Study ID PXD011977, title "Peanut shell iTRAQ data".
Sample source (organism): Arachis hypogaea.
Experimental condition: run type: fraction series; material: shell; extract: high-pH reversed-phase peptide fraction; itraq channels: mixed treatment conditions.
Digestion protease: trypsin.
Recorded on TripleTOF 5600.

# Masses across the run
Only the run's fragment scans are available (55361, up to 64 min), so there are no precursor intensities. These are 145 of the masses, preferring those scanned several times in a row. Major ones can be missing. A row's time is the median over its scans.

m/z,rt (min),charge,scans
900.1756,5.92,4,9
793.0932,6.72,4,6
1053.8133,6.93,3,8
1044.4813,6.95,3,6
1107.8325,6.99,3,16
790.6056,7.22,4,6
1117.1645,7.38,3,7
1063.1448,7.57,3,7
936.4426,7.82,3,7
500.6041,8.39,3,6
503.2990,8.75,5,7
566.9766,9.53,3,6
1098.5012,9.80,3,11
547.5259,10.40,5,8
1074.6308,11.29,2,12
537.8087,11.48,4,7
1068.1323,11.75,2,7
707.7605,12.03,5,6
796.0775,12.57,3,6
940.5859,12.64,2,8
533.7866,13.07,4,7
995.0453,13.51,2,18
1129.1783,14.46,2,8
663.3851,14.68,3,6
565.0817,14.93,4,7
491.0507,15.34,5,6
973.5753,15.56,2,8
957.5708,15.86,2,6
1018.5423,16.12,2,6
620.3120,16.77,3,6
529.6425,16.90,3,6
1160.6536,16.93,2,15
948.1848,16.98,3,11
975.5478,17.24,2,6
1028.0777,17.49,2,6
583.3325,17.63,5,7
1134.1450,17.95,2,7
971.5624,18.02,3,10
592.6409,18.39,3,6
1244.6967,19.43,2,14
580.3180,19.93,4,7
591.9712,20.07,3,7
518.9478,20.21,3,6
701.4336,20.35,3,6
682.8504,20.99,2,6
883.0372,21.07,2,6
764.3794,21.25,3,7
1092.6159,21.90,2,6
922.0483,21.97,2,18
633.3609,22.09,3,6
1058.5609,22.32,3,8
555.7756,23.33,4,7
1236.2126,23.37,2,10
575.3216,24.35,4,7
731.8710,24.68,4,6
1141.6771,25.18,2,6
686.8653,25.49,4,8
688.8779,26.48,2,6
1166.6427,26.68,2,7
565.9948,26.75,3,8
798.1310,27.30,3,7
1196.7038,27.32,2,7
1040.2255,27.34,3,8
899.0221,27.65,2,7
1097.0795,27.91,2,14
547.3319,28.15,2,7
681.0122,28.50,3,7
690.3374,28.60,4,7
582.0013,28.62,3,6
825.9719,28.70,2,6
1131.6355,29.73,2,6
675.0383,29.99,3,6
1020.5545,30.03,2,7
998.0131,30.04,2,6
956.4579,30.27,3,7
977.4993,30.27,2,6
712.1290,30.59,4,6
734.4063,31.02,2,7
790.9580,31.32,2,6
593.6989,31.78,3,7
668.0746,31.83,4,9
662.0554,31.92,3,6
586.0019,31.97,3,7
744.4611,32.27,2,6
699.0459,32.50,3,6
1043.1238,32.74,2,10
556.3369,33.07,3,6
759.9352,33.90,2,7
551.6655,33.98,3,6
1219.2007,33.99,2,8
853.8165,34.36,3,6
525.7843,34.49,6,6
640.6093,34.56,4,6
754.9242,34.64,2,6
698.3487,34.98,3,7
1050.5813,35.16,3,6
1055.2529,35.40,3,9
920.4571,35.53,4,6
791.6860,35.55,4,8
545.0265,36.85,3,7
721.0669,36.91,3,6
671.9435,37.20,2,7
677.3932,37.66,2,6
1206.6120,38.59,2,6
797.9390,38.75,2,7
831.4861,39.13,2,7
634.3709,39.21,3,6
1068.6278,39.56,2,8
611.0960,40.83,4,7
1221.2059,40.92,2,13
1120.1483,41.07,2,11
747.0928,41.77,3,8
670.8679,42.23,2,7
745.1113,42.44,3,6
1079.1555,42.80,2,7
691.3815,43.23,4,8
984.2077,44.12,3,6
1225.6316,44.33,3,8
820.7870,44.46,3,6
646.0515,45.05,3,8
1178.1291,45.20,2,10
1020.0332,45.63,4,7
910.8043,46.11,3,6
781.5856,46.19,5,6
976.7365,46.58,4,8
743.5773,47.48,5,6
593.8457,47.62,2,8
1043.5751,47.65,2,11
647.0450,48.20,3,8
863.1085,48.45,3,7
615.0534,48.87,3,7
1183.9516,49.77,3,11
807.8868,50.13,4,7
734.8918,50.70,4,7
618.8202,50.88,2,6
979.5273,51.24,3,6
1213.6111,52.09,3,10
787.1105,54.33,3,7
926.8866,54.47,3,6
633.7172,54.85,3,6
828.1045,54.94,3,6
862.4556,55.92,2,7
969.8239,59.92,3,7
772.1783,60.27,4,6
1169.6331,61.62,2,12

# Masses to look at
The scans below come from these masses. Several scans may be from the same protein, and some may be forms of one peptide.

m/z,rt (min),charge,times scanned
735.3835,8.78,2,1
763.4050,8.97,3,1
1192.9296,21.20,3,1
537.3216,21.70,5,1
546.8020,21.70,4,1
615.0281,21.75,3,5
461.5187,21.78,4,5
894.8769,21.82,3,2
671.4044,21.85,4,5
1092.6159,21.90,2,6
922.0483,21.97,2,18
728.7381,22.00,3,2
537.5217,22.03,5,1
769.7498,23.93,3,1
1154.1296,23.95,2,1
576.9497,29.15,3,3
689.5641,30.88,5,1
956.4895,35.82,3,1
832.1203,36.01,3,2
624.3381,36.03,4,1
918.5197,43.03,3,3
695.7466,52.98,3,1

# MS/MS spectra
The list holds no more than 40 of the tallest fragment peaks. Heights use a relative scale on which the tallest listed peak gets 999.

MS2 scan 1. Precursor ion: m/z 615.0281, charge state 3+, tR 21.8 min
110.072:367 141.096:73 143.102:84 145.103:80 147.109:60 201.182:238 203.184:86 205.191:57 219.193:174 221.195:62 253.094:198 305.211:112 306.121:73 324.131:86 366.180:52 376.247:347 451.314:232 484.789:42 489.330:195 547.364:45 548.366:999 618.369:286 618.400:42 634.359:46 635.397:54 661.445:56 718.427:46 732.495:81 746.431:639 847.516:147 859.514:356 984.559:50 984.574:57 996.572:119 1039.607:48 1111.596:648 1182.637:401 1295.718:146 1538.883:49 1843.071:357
Sequence: [iTRAQ8plex]-ALEQLHDALPK[iTRAQ8plex]
How sure: confident, 99%
Ions assigned:
451.314	y1
548.366	y2
661.445	y3
732.495	y4
847.516	y5
984.574	y6
376.247	b1
489.330	b2
618.369	b3
746.431	b4
859.514	b5
996.572	b6
1111.596	b7
1182.637	b8
1295.718	b9
1843.071	prec
253.094	int HD
324.131	int HDA
110.072	imm(H)
305.211	intact tag

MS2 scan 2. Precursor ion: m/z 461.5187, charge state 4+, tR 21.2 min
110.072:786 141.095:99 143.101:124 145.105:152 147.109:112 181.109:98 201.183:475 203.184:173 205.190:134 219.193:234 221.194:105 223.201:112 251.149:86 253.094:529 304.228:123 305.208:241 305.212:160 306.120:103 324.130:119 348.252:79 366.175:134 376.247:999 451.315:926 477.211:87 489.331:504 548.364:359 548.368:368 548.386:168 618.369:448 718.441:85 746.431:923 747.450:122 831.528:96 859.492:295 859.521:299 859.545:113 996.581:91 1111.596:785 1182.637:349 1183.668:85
The same neutral mass as scan 1, at another charge. Recurring here: that scan's b3, b4, b5, b6, b7, b8, y1 and y2.
Sequence: [iTRAQ8plex]-ALEQLHDALPK[iTRAQ8plex]
How sure: confident, 99%
Ions assigned:
451.315	y1
548.368	y2
376.247	b1
489.331	b2
618.369	b3
746.431	b4
859.521	b5
996.581	b6
1111.596	b7
1182.637	b8
348.252	a1
251.149	int LH
253.094	int HD
324.130	int HDA
366.175	int LHD
110.072	imm(H)
305.212	intact tag

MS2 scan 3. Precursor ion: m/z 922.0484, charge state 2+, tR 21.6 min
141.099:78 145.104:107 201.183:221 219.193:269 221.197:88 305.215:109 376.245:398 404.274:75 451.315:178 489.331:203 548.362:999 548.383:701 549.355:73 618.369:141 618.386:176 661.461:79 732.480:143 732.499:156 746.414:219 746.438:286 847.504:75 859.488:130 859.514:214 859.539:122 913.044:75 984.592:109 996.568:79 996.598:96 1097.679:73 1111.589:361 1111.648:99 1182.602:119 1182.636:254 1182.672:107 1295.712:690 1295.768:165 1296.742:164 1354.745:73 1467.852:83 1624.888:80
The same neutral mass as scan 1, in a different charge state and at about the same time. Shared peaks include that scan's b7, b8, b9, y1, y2, y4, y5 and y6.
Sequence: [iTRAQ8plex]-ALEQLHDALPK[iTRAQ8plex]
How sure: confident, 99%
Ions assigned:
451.315	y1
548.362	y2
661.461	y3
732.499	y4
847.504	y5
984.592	y6
1097.679	y7
1354.745	y9
1467.852	y10
376.245	b1
489.331	b2
618.369	b3
746.438	b4
859.514	b5
996.568	b6
1111.589	b7
1182.636	b8
1295.712	b9
913.044	prec-H2O^2+

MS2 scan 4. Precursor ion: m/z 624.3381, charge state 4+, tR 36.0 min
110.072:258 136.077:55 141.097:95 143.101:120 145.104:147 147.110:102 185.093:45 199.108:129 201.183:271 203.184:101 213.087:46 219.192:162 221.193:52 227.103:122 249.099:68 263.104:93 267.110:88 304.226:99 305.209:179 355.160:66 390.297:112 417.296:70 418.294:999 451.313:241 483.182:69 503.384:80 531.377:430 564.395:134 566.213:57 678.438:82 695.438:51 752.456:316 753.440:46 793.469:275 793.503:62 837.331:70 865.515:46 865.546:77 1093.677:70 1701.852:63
Sequence: [iTRAQ8plex]-LLFDPEQTDEHIGMLK[iTRAQ8plex]
How sure: confident, 99%
Ions assigned:
451.313	y1
564.395	y2
695.438	y3
752.456	y4
865.546	y5
1701.852	y12
418.294	b1
531.377	b2
678.438	b3
793.469	b4
390.297	a1
503.384	a2
355.160	int PEQ
483.182	int TDEH
110.072	imm(H)
305.209	intact tag

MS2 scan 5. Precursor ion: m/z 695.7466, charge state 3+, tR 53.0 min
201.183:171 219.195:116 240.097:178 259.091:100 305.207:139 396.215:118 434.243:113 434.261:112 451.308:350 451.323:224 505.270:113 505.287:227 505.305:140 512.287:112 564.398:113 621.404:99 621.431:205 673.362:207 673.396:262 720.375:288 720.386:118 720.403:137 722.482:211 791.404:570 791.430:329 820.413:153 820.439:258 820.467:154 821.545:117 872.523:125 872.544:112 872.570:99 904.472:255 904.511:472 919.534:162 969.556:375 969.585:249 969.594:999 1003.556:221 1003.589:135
Sequence: [iTRAQ8plex]-SAQEAIVLPPFVAIAVR
How sure: probable, 90%
Ions assigned:
872.544	y8
969.585	y9
720.386	b4
791.430	b5
904.511	b6
1003.589	b7

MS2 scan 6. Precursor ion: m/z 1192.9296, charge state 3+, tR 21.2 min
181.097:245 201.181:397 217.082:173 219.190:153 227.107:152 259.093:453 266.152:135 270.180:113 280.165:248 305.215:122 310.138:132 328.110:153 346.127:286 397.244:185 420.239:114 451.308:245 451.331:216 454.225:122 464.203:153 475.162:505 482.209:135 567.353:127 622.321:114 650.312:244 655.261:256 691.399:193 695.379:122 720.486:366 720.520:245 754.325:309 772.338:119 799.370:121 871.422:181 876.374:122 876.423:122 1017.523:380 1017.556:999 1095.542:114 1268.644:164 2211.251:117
Sequence: [Acetyl]-SSEEPTVVVAPPASEPAPEPTTNTEPPQEDK[iTRAQ8plex]
How sure: possible, 60%
Ions assigned:
695.379	y3
1017.556	y6
1268.644	y21^2+
217.082	b2
346.127	b3
475.162	b4
772.338	b7
328.110	b3-H2O
655.261	b6-H2O
754.325	b7-H2O
266.152	int APP
270.180	int VVA
397.244	int PTVV
567.353	int PTVVVA
305.215	intact tag

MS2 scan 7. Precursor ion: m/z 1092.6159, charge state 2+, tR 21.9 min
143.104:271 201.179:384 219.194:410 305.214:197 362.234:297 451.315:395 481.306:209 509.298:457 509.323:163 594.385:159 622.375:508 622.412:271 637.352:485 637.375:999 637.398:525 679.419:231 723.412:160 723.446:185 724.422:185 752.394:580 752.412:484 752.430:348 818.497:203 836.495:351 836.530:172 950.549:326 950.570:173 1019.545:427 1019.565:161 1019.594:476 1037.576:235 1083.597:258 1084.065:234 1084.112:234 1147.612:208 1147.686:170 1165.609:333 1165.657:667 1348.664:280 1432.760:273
Sequence: [iTRAQ8plex]-GFLTINSQPAVN[Deamidated]GEK[iTRAQ8plex]
How sure: confident, 99%
Ions assigned:
451.315	y1
637.375	y3
752.412	y4
1019.565	y7
1147.612	y8
362.234	b1
509.298	b2
622.375	b3
723.446	b4
836.530	b5
950.570	b6
1037.576	b7
1165.657	b8
818.497	b5-H2O
1019.594	b7-H2O
481.306	a2
594.385	a3
1083.597	prec-H2O^2+
1084.112	prec-NH3^2+
305.214	intact tag

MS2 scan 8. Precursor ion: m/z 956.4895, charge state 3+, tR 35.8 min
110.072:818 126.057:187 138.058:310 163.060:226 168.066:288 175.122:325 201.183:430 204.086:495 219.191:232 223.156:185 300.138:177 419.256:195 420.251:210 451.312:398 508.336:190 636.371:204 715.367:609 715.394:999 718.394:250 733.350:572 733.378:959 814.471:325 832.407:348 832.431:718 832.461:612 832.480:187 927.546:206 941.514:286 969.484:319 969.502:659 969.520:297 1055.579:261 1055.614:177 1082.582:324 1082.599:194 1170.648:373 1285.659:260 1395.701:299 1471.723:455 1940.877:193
Sequence: [iTRAQ8plex]-NEGQVHLWQGEDDQLVPAMLQR
How sure: confident, 99%
Ions assigned:
175.122	y1
715.394	y6
814.471	y7
927.546	y8
1055.614	y9
1170.648	y10
1285.659	y11
1471.723	y13
419.256	b1
733.378	b4
832.461	b5
969.502	b6
1082.582	b7
1940.877	b14
715.367	b4-H2O
941.514	a6
300.138	int PAM
110.072	imm(H)

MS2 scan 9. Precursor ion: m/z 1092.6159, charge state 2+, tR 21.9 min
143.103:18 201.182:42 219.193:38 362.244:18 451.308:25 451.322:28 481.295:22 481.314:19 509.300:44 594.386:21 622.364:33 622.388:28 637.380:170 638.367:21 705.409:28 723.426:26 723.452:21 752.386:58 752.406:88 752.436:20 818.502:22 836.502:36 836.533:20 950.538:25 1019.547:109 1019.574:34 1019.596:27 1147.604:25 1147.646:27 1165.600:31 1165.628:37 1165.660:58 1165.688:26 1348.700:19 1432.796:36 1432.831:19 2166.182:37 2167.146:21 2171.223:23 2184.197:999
The same precursor as scan 7 and at about the same time. Recurring here: that scan's b2, b3, b5, b8, y1, y3, y4 and y7.
Sequence: [iTRAQ8plex]-GFLTINSQPAVN[Deamidated]GEK[iTRAQ8plex]
How sure: confident, 98%
Ions assigned:
451.322	y1
637.380	y3
752.406	y4
1019.574	y7
1147.646	y8
1348.700	y10
509.300	b2
622.388	b3
723.426	b4
836.533	b5
1165.660	b8
1432.796	b11
818.502	b5-H2O
481.314	a2
594.386	a3

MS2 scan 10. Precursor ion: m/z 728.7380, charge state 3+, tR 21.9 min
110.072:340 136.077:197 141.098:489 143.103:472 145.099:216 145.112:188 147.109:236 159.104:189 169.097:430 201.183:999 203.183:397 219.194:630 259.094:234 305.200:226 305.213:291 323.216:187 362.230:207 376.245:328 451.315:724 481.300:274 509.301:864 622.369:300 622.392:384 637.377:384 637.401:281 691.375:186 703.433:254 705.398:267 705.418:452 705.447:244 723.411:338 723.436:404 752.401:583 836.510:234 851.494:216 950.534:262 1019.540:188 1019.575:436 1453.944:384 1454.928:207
Same neutral mass as scan 7, in a different charge state and at about the same time. Recurring here: that scan's b1, b2, b4, y1, y3, y4 and y7.
Sequence: [iTRAQ8plex]-GFLTINSQPAVN[Deamidated]GEK[iTRAQ8plex]
How sure: confident, 99%
Ions assigned:
451.315	y1
637.377	y3
752.401	y4
851.494	y5
1019.575	y7
362.230	b1
509.301	b2
622.392	b3
723.436	b4
836.510	b5
705.418	b4-H2O
481.300	a2
305.213	intact tag

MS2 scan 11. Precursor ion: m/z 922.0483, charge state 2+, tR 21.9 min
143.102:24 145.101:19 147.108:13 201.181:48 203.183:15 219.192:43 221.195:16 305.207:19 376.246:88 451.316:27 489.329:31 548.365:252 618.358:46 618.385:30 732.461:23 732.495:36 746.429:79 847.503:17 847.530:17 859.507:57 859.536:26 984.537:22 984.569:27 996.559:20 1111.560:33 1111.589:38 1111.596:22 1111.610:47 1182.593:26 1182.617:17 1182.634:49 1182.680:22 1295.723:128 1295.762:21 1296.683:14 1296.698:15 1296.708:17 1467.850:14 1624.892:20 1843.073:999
Same precursor as scan 3 and at about the same time. The peaks in common include that scan's b6, b7, b8, b9, y1, y2, y4 and y10.
Sequence: [iTRAQ8plex]-ALEQLHDALPK[iTRAQ8plex]
How sure: confident, 99%
Ions assigned:
451.316	y1
548.365	y2
732.495	y4
847.530	y5
984.569	y6
1467.850	y10
376.246	b1
489.329	b2
618.385	b3
746.429	b4
859.507	b5
996.559	b6
1111.610	b7
1182.634	b8
1295.723	b9
1843.073	prec

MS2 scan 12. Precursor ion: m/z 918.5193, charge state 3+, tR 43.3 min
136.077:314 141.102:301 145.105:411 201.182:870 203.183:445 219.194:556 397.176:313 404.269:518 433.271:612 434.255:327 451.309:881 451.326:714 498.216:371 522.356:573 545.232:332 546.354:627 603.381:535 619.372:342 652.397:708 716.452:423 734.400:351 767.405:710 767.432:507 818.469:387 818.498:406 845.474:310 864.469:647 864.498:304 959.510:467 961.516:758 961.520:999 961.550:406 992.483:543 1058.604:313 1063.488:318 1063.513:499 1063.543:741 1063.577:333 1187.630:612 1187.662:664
Sequence: [iTRAQ8plex]-QIGITC[Carbamidomethyl]PIVPGIM[Oxidation]PIN[Deamidated]NYK[iTRAQ8plex]
How sure: unlikely, 10%
Alternative assignments: [iTRAQ8plex]-QIGITC[Carbamidomethyl]PIVP[Oxidation]GIMPINNYK[iTRAQ8plex] at M+1 [unlikely, 10%]; [iTRAQ8plex]-QIGITC[Carbamidomethyl]PIVPGIM[Oxidation]PINNYK[iTRAQ8plex] at M+1 [unlikely, 10%]; [iTRAQ8plex]-QIGITC[Carbamidomethyl]PIVPGIM[Oxidation]PINN[Deamidated]YK[iTRAQ8plex] [unlikely, 10%]
Ions assigned under the best match:
451.326	y1
734.400	y10^2+
433.271	b1
546.354	b2
603.381	b3
716.452	b4
1187.662	b8
959.510	b6-H2O
136.077	imm(Y)

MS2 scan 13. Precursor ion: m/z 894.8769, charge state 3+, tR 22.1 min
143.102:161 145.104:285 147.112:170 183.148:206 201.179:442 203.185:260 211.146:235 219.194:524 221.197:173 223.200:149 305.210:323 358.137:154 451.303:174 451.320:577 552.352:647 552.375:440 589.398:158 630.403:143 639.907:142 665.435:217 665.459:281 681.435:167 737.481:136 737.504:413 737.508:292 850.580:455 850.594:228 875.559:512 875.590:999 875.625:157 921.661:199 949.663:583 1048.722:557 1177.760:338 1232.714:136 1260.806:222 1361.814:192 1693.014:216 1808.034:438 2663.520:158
Sequence: [iTRAQ8plex]-K[iTRAQ8plex]LVVETTANQDPLITK[iTRAQ8plex]
How sure: confident, 99%
Ions assigned:
451.320	y1
552.375	y2
665.459	y3
875.590	y5
1232.714	y8
737.508	b1
850.594	b2
949.663	b3
1048.722	b4
1177.760	b5
589.398	b5^2+
639.907	b6^2+
1693.014	b10
1808.034	b11
1260.806	b6-H2O
681.435	b7-H2O^2+
921.661	a3
183.148	int PL-CO
211.146	int PL
358.137	int NQD
305.210	intact tag

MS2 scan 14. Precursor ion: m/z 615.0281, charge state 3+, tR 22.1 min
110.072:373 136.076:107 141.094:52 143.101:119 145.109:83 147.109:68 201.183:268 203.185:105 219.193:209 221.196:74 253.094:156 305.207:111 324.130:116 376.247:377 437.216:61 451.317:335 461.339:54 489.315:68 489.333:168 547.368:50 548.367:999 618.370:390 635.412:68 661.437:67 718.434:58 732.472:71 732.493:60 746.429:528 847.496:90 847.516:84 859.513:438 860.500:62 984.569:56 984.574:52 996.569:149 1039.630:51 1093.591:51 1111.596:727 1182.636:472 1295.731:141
Same precursor as scan 1 and at about the same time. Shared peaks include scan 1's b7, b8, b9, y1, y2, y4, y5 and y6.
Sequence: [iTRAQ8plex]-ALEQLHDALPK[iTRAQ8plex]
How sure: confident, 99%
Ions assigned:
451.317	y1
548.367	y2
732.493	y4
847.516	y5
984.574	y6
376.247	b1
489.333	b2
618.370	b3
746.429	b4
859.513	b5
996.569	b6
1111.596	b7
1182.636	b8
1295.731	b9
1093.591	b7-H2O
461.339	a2
718.434	a4
253.094	int HD
324.130	int HDA
110.072	imm(H)

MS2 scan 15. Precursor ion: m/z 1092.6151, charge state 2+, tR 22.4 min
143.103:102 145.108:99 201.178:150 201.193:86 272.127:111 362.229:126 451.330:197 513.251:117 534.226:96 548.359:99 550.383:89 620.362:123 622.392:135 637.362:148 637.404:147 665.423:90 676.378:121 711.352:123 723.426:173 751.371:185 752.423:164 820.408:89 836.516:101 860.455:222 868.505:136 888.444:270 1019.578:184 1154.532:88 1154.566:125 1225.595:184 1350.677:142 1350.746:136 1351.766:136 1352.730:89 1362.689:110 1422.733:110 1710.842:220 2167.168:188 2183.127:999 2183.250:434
Same precursor as scan 7 and at about the same time. Recurring here: that scan's b1, b5, y4 and y7.
Sequence: [iTRAQ8plex]-GFLTINSQPAVN[Deamidated]GEK[iTRAQ8plex]
How sure: possible, 60%
Ions assigned:
752.423	y4
1019.578	y7
362.229	b1
622.392	b3
723.426	b4
836.516	b5
620.362	y3-NH3

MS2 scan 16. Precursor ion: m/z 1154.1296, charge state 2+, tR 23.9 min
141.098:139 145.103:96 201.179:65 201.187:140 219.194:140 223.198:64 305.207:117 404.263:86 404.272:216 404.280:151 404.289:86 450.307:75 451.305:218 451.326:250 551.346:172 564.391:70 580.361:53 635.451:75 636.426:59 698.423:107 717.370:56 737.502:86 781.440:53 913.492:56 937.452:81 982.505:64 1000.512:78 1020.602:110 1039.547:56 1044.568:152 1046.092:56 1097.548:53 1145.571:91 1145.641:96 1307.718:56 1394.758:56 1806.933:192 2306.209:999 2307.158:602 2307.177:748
Sequence: [iTRAQ8plex]-VFFTNSGTEANEAAIK[iTRAQ8plex]
How sure: confident, 99%
Ions assigned:
451.326	y1
635.451	y3
1020.602	y7
1307.718	y10
1394.758	y11
404.280	b1
551.346	b2
698.423	b3
913.492	b5
781.440	b4-H2O
1039.547	b7-H2O
1145.641	prec-NH3^2+

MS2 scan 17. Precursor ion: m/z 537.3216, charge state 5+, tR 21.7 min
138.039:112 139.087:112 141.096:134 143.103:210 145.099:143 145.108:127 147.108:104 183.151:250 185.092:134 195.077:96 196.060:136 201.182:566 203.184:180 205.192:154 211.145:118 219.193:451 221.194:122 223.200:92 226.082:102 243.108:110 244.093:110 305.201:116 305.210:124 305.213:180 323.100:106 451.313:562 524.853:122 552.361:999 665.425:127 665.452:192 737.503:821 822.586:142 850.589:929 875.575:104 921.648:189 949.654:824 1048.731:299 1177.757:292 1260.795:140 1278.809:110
Same neutral mass as scan 13, in a different charge state and at about the same time. Shared peaks include that scan's b1, b2, b3, b4, b5, y1, y3 and y5.
Sequence: [iTRAQ8plex]-K[iTRAQ8plex]LVVETTANQDPLITK[iTRAQ8plex]
How sure: confident, 99%
Ions assigned:
451.313	y1
552.361	y2
665.452	y3
875.575	y5
737.503	b1
850.589	b2
949.654	b3
1048.731	b4
1177.757	b5
1278.809	b6
1260.795	b6-H2O
822.586	a2
921.648	a3
243.108	int NQ
305.210	intact tag

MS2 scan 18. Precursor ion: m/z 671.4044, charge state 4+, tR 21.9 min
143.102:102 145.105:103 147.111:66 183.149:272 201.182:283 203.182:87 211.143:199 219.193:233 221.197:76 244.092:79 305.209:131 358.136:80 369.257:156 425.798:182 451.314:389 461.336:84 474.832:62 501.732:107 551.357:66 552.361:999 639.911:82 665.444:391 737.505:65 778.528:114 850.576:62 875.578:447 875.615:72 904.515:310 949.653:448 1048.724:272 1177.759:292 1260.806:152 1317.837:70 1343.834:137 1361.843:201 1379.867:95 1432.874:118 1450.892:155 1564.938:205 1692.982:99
Same neutral mass as scan 17, in a different charge state and at about the same time. Shared peaks include scan 17's b1, b3, b4, b5, y1, y2, y3 and y5.
Sequence: [iTRAQ8plex]-K[iTRAQ8plex]LVVETTANQDPLITK[iTRAQ8plex]
How sure: confident, 99%
Ions assigned:
451.314	y1
552.361	y2
665.444	y3
778.528	y4
875.578	y5
737.505	b1
369.257	b1^2+
425.798	b2^2+
949.653	b3
1048.724	b4
1177.759	b5
639.911	b6^2+
1379.867	b7
1450.892	b8
1564.938	b9
1692.982	b10
904.515	b11^2+
1260.806	b6-H2O
1361.843	b7-H2O
1432.874	b8-H2O
183.149	int PL-CO
211.143	int PL
244.092	int QD
305.209	intact tag

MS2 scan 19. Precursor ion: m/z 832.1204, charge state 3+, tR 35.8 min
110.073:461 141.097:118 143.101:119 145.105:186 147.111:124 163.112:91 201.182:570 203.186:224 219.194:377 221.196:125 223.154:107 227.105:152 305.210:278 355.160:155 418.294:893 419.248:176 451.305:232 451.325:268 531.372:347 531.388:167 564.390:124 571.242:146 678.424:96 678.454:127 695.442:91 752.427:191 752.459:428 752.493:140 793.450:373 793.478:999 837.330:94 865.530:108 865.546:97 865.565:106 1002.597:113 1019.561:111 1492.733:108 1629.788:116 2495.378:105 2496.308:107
The same neutral mass as scan 4, in a different charge state and at about the same time. The peaks in common include scan 4's b1, b2, b3, b4, y1, y3, y4 and y5.
Sequence: [iTRAQ8plex]-LLFDPEQTDEHIGMLK[iTRAQ8plex]
How sure: confident, 99%
Ions assigned:
451.325	y1
695.442	y3
752.459	y4
865.546	y5
1002.597	y6
418.294	b1
531.388	b2
678.454	b3
793.478	b4
1019.561	b6
1492.733	b10
1629.788	b11
678.424	y3-NH3
355.160	int PEQ
110.073	imm(H)
305.210	intact tag

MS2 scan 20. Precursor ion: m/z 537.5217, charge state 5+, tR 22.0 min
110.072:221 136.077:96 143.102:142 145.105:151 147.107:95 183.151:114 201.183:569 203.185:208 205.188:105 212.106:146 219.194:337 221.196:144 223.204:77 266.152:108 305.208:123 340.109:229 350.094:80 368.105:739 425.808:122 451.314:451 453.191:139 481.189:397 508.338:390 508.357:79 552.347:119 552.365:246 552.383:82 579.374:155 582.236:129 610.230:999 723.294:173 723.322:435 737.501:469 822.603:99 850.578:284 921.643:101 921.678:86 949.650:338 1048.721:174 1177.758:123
Sequence: [iTRAQ8plex]-K[iTRAQ8plex]LVVETTAN[Deamidated]QDPLITK[iTRAQ8plex]
How sure: possible, 40%
Alternative assignments: [iTRAQ8plex]-K[iTRAQ8plex]LVVETTANQDPLITK[iTRAQ8plex] at M+1 [unlikely, 30%]; [iTRAQ8plex]-K[iTRAQ8plex]LVVETTANQ[Deamidated]DPLITK[iTRAQ8plex] [unlikely, 10%]
Ions assigned under the best match:
451.314	y1
552.365	y2
737.501	b1
850.578	b2
949.650	b3
1048.721	b4
1177.758	b5
822.603	a2
921.678	a3
305.208	intact tag

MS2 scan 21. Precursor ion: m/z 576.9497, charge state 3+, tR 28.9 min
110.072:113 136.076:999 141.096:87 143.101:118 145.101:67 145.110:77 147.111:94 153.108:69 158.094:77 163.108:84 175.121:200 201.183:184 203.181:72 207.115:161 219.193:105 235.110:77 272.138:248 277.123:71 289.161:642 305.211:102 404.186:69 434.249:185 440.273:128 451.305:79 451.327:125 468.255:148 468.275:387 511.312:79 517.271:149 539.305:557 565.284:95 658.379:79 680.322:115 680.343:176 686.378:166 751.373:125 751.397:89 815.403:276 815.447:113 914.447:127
Sequence: no confident match

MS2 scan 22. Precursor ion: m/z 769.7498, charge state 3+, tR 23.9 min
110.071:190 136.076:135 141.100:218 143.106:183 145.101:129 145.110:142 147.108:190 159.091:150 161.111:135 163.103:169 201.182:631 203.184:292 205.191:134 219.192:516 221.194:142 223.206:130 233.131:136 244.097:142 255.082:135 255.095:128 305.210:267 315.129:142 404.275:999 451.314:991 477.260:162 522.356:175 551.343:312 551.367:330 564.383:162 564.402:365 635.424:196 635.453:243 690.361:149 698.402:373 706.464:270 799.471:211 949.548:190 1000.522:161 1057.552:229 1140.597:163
Sequence: [iTRAQ8plex]-VFFTNSGTEANEAAIK[iTRAQ8plex]
How sure: confident, 99%
Ions assigned:
451.314	y1
564.402	y2
635.424	y3
706.464	y4
949.548	y6
404.275	b1
551.343	b2
698.402	b3
799.471	b4
1000.522	b6
1057.552	b7
1140.597	b8-H2O
315.129	int EAN
305.210	intact tag

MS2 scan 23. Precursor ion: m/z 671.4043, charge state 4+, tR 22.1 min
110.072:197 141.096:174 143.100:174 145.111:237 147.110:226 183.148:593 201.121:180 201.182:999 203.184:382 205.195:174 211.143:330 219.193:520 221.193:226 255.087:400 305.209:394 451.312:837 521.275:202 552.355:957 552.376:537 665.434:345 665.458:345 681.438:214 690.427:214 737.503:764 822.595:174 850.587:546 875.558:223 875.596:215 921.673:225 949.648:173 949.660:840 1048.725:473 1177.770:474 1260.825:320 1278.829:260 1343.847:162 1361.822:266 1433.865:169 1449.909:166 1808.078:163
Same precursor as scan 18 and at about the same time. Shared peaks include that scan's b1, b3, b4, b5, y1, y3 and y5.
Sequence: [iTRAQ8plex]-K[iTRAQ8plex]LVVETTANQDPLITK[iTRAQ8plex]
How sure: confident, 99%
Ions assigned:
451.312	y1
552.376	y2
665.458	y3
875.596	y5
737.503	b1
850.587	b2
949.660	b3
1048.725	b4
1177.770	b5
1278.829	b6
690.427	b7^2+
1260.825	b6-H2O
681.438	b7-H2O^2+
1433.865	b8-NH3
822.595	a2
921.673	a3
183.148	int PL-CO
211.143	int PL
305.209	intact tag

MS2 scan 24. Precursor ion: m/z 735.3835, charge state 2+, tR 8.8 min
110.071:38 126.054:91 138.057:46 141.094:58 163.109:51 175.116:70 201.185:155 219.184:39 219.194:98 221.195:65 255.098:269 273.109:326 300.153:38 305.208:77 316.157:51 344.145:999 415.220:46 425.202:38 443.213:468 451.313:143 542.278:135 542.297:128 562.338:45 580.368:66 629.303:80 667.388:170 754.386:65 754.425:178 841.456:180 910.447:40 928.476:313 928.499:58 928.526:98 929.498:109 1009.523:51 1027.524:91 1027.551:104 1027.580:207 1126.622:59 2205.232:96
Sequence: [Acetyl]-TEAVVSSSSEK[iTRAQ8plex]
How sure: confident, 99%
Ions assigned:
451.313	y1
580.368	y2
667.388	y3
754.425	y4
841.456	y5
928.499	y6
1027.551	y7
1126.622	y8
273.109	b2
344.145	b3
443.213	b4
542.278	b5
629.303	b6
255.098	b2-H2O
425.202	b4-H2O
415.220	a4
300.153	int EAV

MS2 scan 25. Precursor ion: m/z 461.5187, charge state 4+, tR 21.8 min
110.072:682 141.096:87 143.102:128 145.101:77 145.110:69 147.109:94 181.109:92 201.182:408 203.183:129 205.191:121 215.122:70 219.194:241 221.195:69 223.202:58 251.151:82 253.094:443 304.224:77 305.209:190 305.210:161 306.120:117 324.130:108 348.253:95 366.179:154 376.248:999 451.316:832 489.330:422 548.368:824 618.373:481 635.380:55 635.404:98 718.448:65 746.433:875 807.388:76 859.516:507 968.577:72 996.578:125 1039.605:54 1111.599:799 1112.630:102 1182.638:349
Same precursor as scan 2. The peaks in common include that scan's b3, b4, b5, b6, b7, b8, y1 and y2.
Sequence: [iTRAQ8plex]-ALEQLHDALPK[iTRAQ8plex]
How sure: confident, 99%
Ions assigned:
451.316	y1
548.368	y2
376.248	b1
489.330	b2
618.373	b3
746.433	b4
859.516	b5
996.578	b6
1111.599	b7
1182.638	b8
348.253	a1
968.577	a6
251.151	int LH
253.094	int HD
324.130	int HDA
110.072	imm(H)
305.210	intact tag

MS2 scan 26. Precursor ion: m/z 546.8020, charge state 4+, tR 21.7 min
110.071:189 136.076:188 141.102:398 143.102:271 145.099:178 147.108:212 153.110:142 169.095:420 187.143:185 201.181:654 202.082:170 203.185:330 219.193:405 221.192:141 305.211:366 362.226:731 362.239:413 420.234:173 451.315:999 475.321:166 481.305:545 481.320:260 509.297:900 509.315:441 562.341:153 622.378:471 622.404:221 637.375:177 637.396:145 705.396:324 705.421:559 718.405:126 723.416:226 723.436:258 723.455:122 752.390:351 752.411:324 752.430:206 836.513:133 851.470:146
Same neutral mass as scan 10, at another charge and at about the same time. Shared peaks include scan 10's b1, b2, b3, b4, b5, y1, y3 and y4.
Sequence: [iTRAQ8plex]-GFLTINSQPAVN[Deamidated]GEK[iTRAQ8plex]
How sure: confident, 98%
Ions assigned:
451.315	y1
637.375	y3
752.411	y4
851.470	y5
362.239	b1
509.297	b2
622.378	b3
723.436	b4
836.513	b5
562.341	y2-H2O
705.421	b4-H2O
481.305	a2
305.211	intact tag

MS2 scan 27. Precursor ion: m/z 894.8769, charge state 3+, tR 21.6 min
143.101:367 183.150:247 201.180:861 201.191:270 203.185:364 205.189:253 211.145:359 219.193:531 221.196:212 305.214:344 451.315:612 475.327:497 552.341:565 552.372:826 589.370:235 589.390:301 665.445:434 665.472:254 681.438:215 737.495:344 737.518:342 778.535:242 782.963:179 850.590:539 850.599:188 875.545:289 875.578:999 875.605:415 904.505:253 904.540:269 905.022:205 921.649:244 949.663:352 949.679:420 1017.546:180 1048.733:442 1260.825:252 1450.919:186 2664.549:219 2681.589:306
The same precursor as scan 13 and at about the same time. Recurring here: that scan's b2, b3, b4, b5^2+, y1, y2, y3 and y5.
Sequence: [iTRAQ8plex]-K[iTRAQ8plex]LVVETTANQDPLITK[iTRAQ8plex]
How sure: confident, 99%
Ions assigned:
451.315	y1
552.372	y2
665.445	y3
778.535	y4
875.578	y5
737.518	b1
850.599	b2
949.663	b3
475.327	b3^2+
1048.733	b4
589.390	b5^2+
1450.919	b8
904.505	b11^2+
1260.825	b6-H2O
681.438	b7-H2O^2+
183.150	int PL-CO
211.145	int PL
305.214	intact tag

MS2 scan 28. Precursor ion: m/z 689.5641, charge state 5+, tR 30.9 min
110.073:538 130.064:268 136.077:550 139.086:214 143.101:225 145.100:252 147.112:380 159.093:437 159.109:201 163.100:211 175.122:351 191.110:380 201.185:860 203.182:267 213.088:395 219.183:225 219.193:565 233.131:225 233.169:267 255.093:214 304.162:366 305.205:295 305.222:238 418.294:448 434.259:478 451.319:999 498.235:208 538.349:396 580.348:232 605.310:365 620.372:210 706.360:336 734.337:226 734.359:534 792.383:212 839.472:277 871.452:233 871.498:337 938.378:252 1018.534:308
Sequence: [iTRAQ8plex]-EGGGEPPK[iTRAQ8plex]GSLGWAIDEHFGSFEK[iTRAQ8plex]
How sure: probable, 90%
Ions assigned:
451.319	y1
871.498	y5
1018.534	y6
434.259	b1
605.310	b4
734.359	b5
110.073	imm(H)
159.093	imm(W)

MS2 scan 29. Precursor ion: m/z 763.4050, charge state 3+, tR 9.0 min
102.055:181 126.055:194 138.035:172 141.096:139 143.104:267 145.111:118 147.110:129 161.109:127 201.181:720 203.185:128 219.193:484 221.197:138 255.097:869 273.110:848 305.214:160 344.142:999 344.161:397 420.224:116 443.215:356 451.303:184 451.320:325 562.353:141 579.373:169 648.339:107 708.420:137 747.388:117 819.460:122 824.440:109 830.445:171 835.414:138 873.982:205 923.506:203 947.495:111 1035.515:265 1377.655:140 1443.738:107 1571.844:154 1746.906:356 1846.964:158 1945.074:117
Against scan 24, the neutral mass is about 818.44 Da heavier. Shared peaks include scan 24's b2, b3, b4 and y1. Shifted by that mass: scan 24's y6 to 1746.906 (y10 here), y8 to 1945.074 (y12 here).
Sequence: [Acetyl]-TEAVVSSSSEK[iTRAQ8plex]EEQK[iTRAQ8plex]
How sure: confident, 99%
Ions assigned:
451.320	y1
579.373	y2
708.420	y3
830.445	y9^2+
1746.906	y10
873.982	y10^2+
923.506	y11^2+
1945.074	y12
273.110	b2
344.142	b3
443.215	b4
562.353	y2-NH3
819.460	y4-H2O
255.097	b2-H2O
102.055	imm(E)
305.214	intact tag

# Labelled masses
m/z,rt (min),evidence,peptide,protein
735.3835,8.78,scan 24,[Acetyl]-TEAVVSSSSEK[iTRAQ8plex],Activator of Hsp90 ATPase AHSA1-like N-terminal domain-containing protein (A0A444YZ69)
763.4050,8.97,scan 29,[Acetyl]-TEAVVSSSSEK[iTRAQ8plex]EEQK[iTRAQ8plex],Activator of Hsp90 ATPase AHSA1-like N-terminal domain-containing protein (A0A444YZ69)
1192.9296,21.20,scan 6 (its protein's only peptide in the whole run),[Acetyl]-SSEEPTVVVAPPASEPAPEPTTNTEPPQEDK[iTRAQ8plex] (uncertain),"H15 domain-containing protein (A0A445EFE6), if the peptide is right (rests on one peptide)"
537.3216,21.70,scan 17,[iTRAQ8plex]-K[iTRAQ8plex]LVVETTANQDPLITK[iTRAQ8plex],Superoxide dismutase (A0A445B5S3)
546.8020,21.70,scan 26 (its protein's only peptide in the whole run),[iTRAQ8plex]-GFLTINSQPAVN[Deamidated]GEK[iTRAQ8plex],Methylenetetrahydrofolate reductase (A0A445ETR1) (rests on one peptide)
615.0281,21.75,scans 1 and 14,[iTRAQ8plex]-ALEQLHDALPK[iTRAQ8plex],Superoxide dismutase (A0A445B5S3)
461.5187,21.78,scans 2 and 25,[iTRAQ8plex]-ALEQLHDALPK[iTRAQ8plex],Superoxide dismutase (A0A445B5S3)
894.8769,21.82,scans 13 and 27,[iTRAQ8plex]-K[iTRAQ8plex]LVVETTANQDPLITK[iTRAQ8plex],Superoxide dismutase (A0A445B5S3)
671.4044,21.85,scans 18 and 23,[iTRAQ8plex]-K[iTRAQ8plex]LVVETTANQDPLITK[iTRAQ8plex],Superoxide dismutase (A0A445B5S3)
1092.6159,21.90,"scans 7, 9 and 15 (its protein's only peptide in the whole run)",[iTRAQ8plex]-GFLTINSQPAVN[Deamidated]GEK[iTRAQ8plex],Methylenetetrahydrofolate reductase (A0A445ETR1) (rests on one peptide)
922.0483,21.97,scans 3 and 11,[iTRAQ8plex]-ALEQLHDALPK[iTRAQ8plex],Superoxide dismutase (A0A445B5S3)
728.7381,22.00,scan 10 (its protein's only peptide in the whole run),[iTRAQ8plex]-GFLTINSQPAVN[Deamidated]GEK[iTRAQ8plex],Methylenetetrahydrofolate reductase (A0A445ETR1) (rests on one peptide)
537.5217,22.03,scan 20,[iTRAQ8plex]-K[iTRAQ8plex]LVVETTAN[Deamidated]QDPLITK[iTRAQ8plex] (only a guess),"Superoxide dismutase (A0A445B5S3), if the peptide is right"
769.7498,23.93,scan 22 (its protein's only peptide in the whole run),[iTRAQ8plex]-VFFTNSGTEANEAAIK[iTRAQ8plex],acetylornithine transaminase (A0A444XDG6) (rests on one peptide)
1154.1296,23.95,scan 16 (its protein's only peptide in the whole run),[iTRAQ8plex]-VFFTNSGTEANEAAIK[iTRAQ8plex],acetylornithine transaminase (A0A444XDG6) (rests on one peptide)
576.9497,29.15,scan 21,unassigned,-
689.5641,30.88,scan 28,[iTRAQ8plex]-EGGGEPPK[iTRAQ8plex]GSLGWAIDEHFGSFEK[iTRAQ8plex],Superoxide dismutase (A0A445B5S3)
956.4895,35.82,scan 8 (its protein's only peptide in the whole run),[iTRAQ8plex]-NEGQVHLWQGEDDQLVPAMLQR,AB hydrolase-1 domain-containing protein (A0A445C769) (rests on one peptide)
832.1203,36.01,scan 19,[iTRAQ8plex]-LLFDPEQTDEHIGMLK[iTRAQ8plex],Sucrose synthase (A0A445CMJ0)
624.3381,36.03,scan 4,[iTRAQ8plex]-LLFDPEQTDEHIGMLK[iTRAQ8plex],Sucrose synthase (A0A445CMJ0)
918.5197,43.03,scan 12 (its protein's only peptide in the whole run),[iTRAQ8plex]-QIGITC[Carbamidomethyl]PIVPGIM[Oxidation]PIN[Deamidated]NYK[iTRAQ8plex] (only a guess),"Methylenetetrahydrofolate reductase (A0A445ETR1), if the peptide is right (rests on one peptide)"
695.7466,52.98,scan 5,[iTRAQ8plex]-SAQEAIVLPPFVAIAVR,Sucrose synthase (A0A445CMJ0)

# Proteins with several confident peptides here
- Scans 1, 2, 3, 11, 13, 14, 17, 18, 23, 25, 27 and 28: 3 peptides of Superoxide dismutase (Ahy_A10g048729, A0A445B5S3). These scans cover residues 76-86, 121-144 and 172-187 of its 237 residues. Scan 20 may belong here too.
- Scans 4, 5 and 19: 2 peptides of Sucrose synthase (Ahy_A06g027068, A0A445CMJ0). These scans cover residues 56-72 and 534-549 of its 793 residues.
- Scans 24 and 29: 2 peptides of Activator of Hsp90 ATPase AHSA1-like N-terminal domain-containing protein (Ahy_B05g074542, A0A444YZ69). These scans cover residues 2-16 of its 212 residues.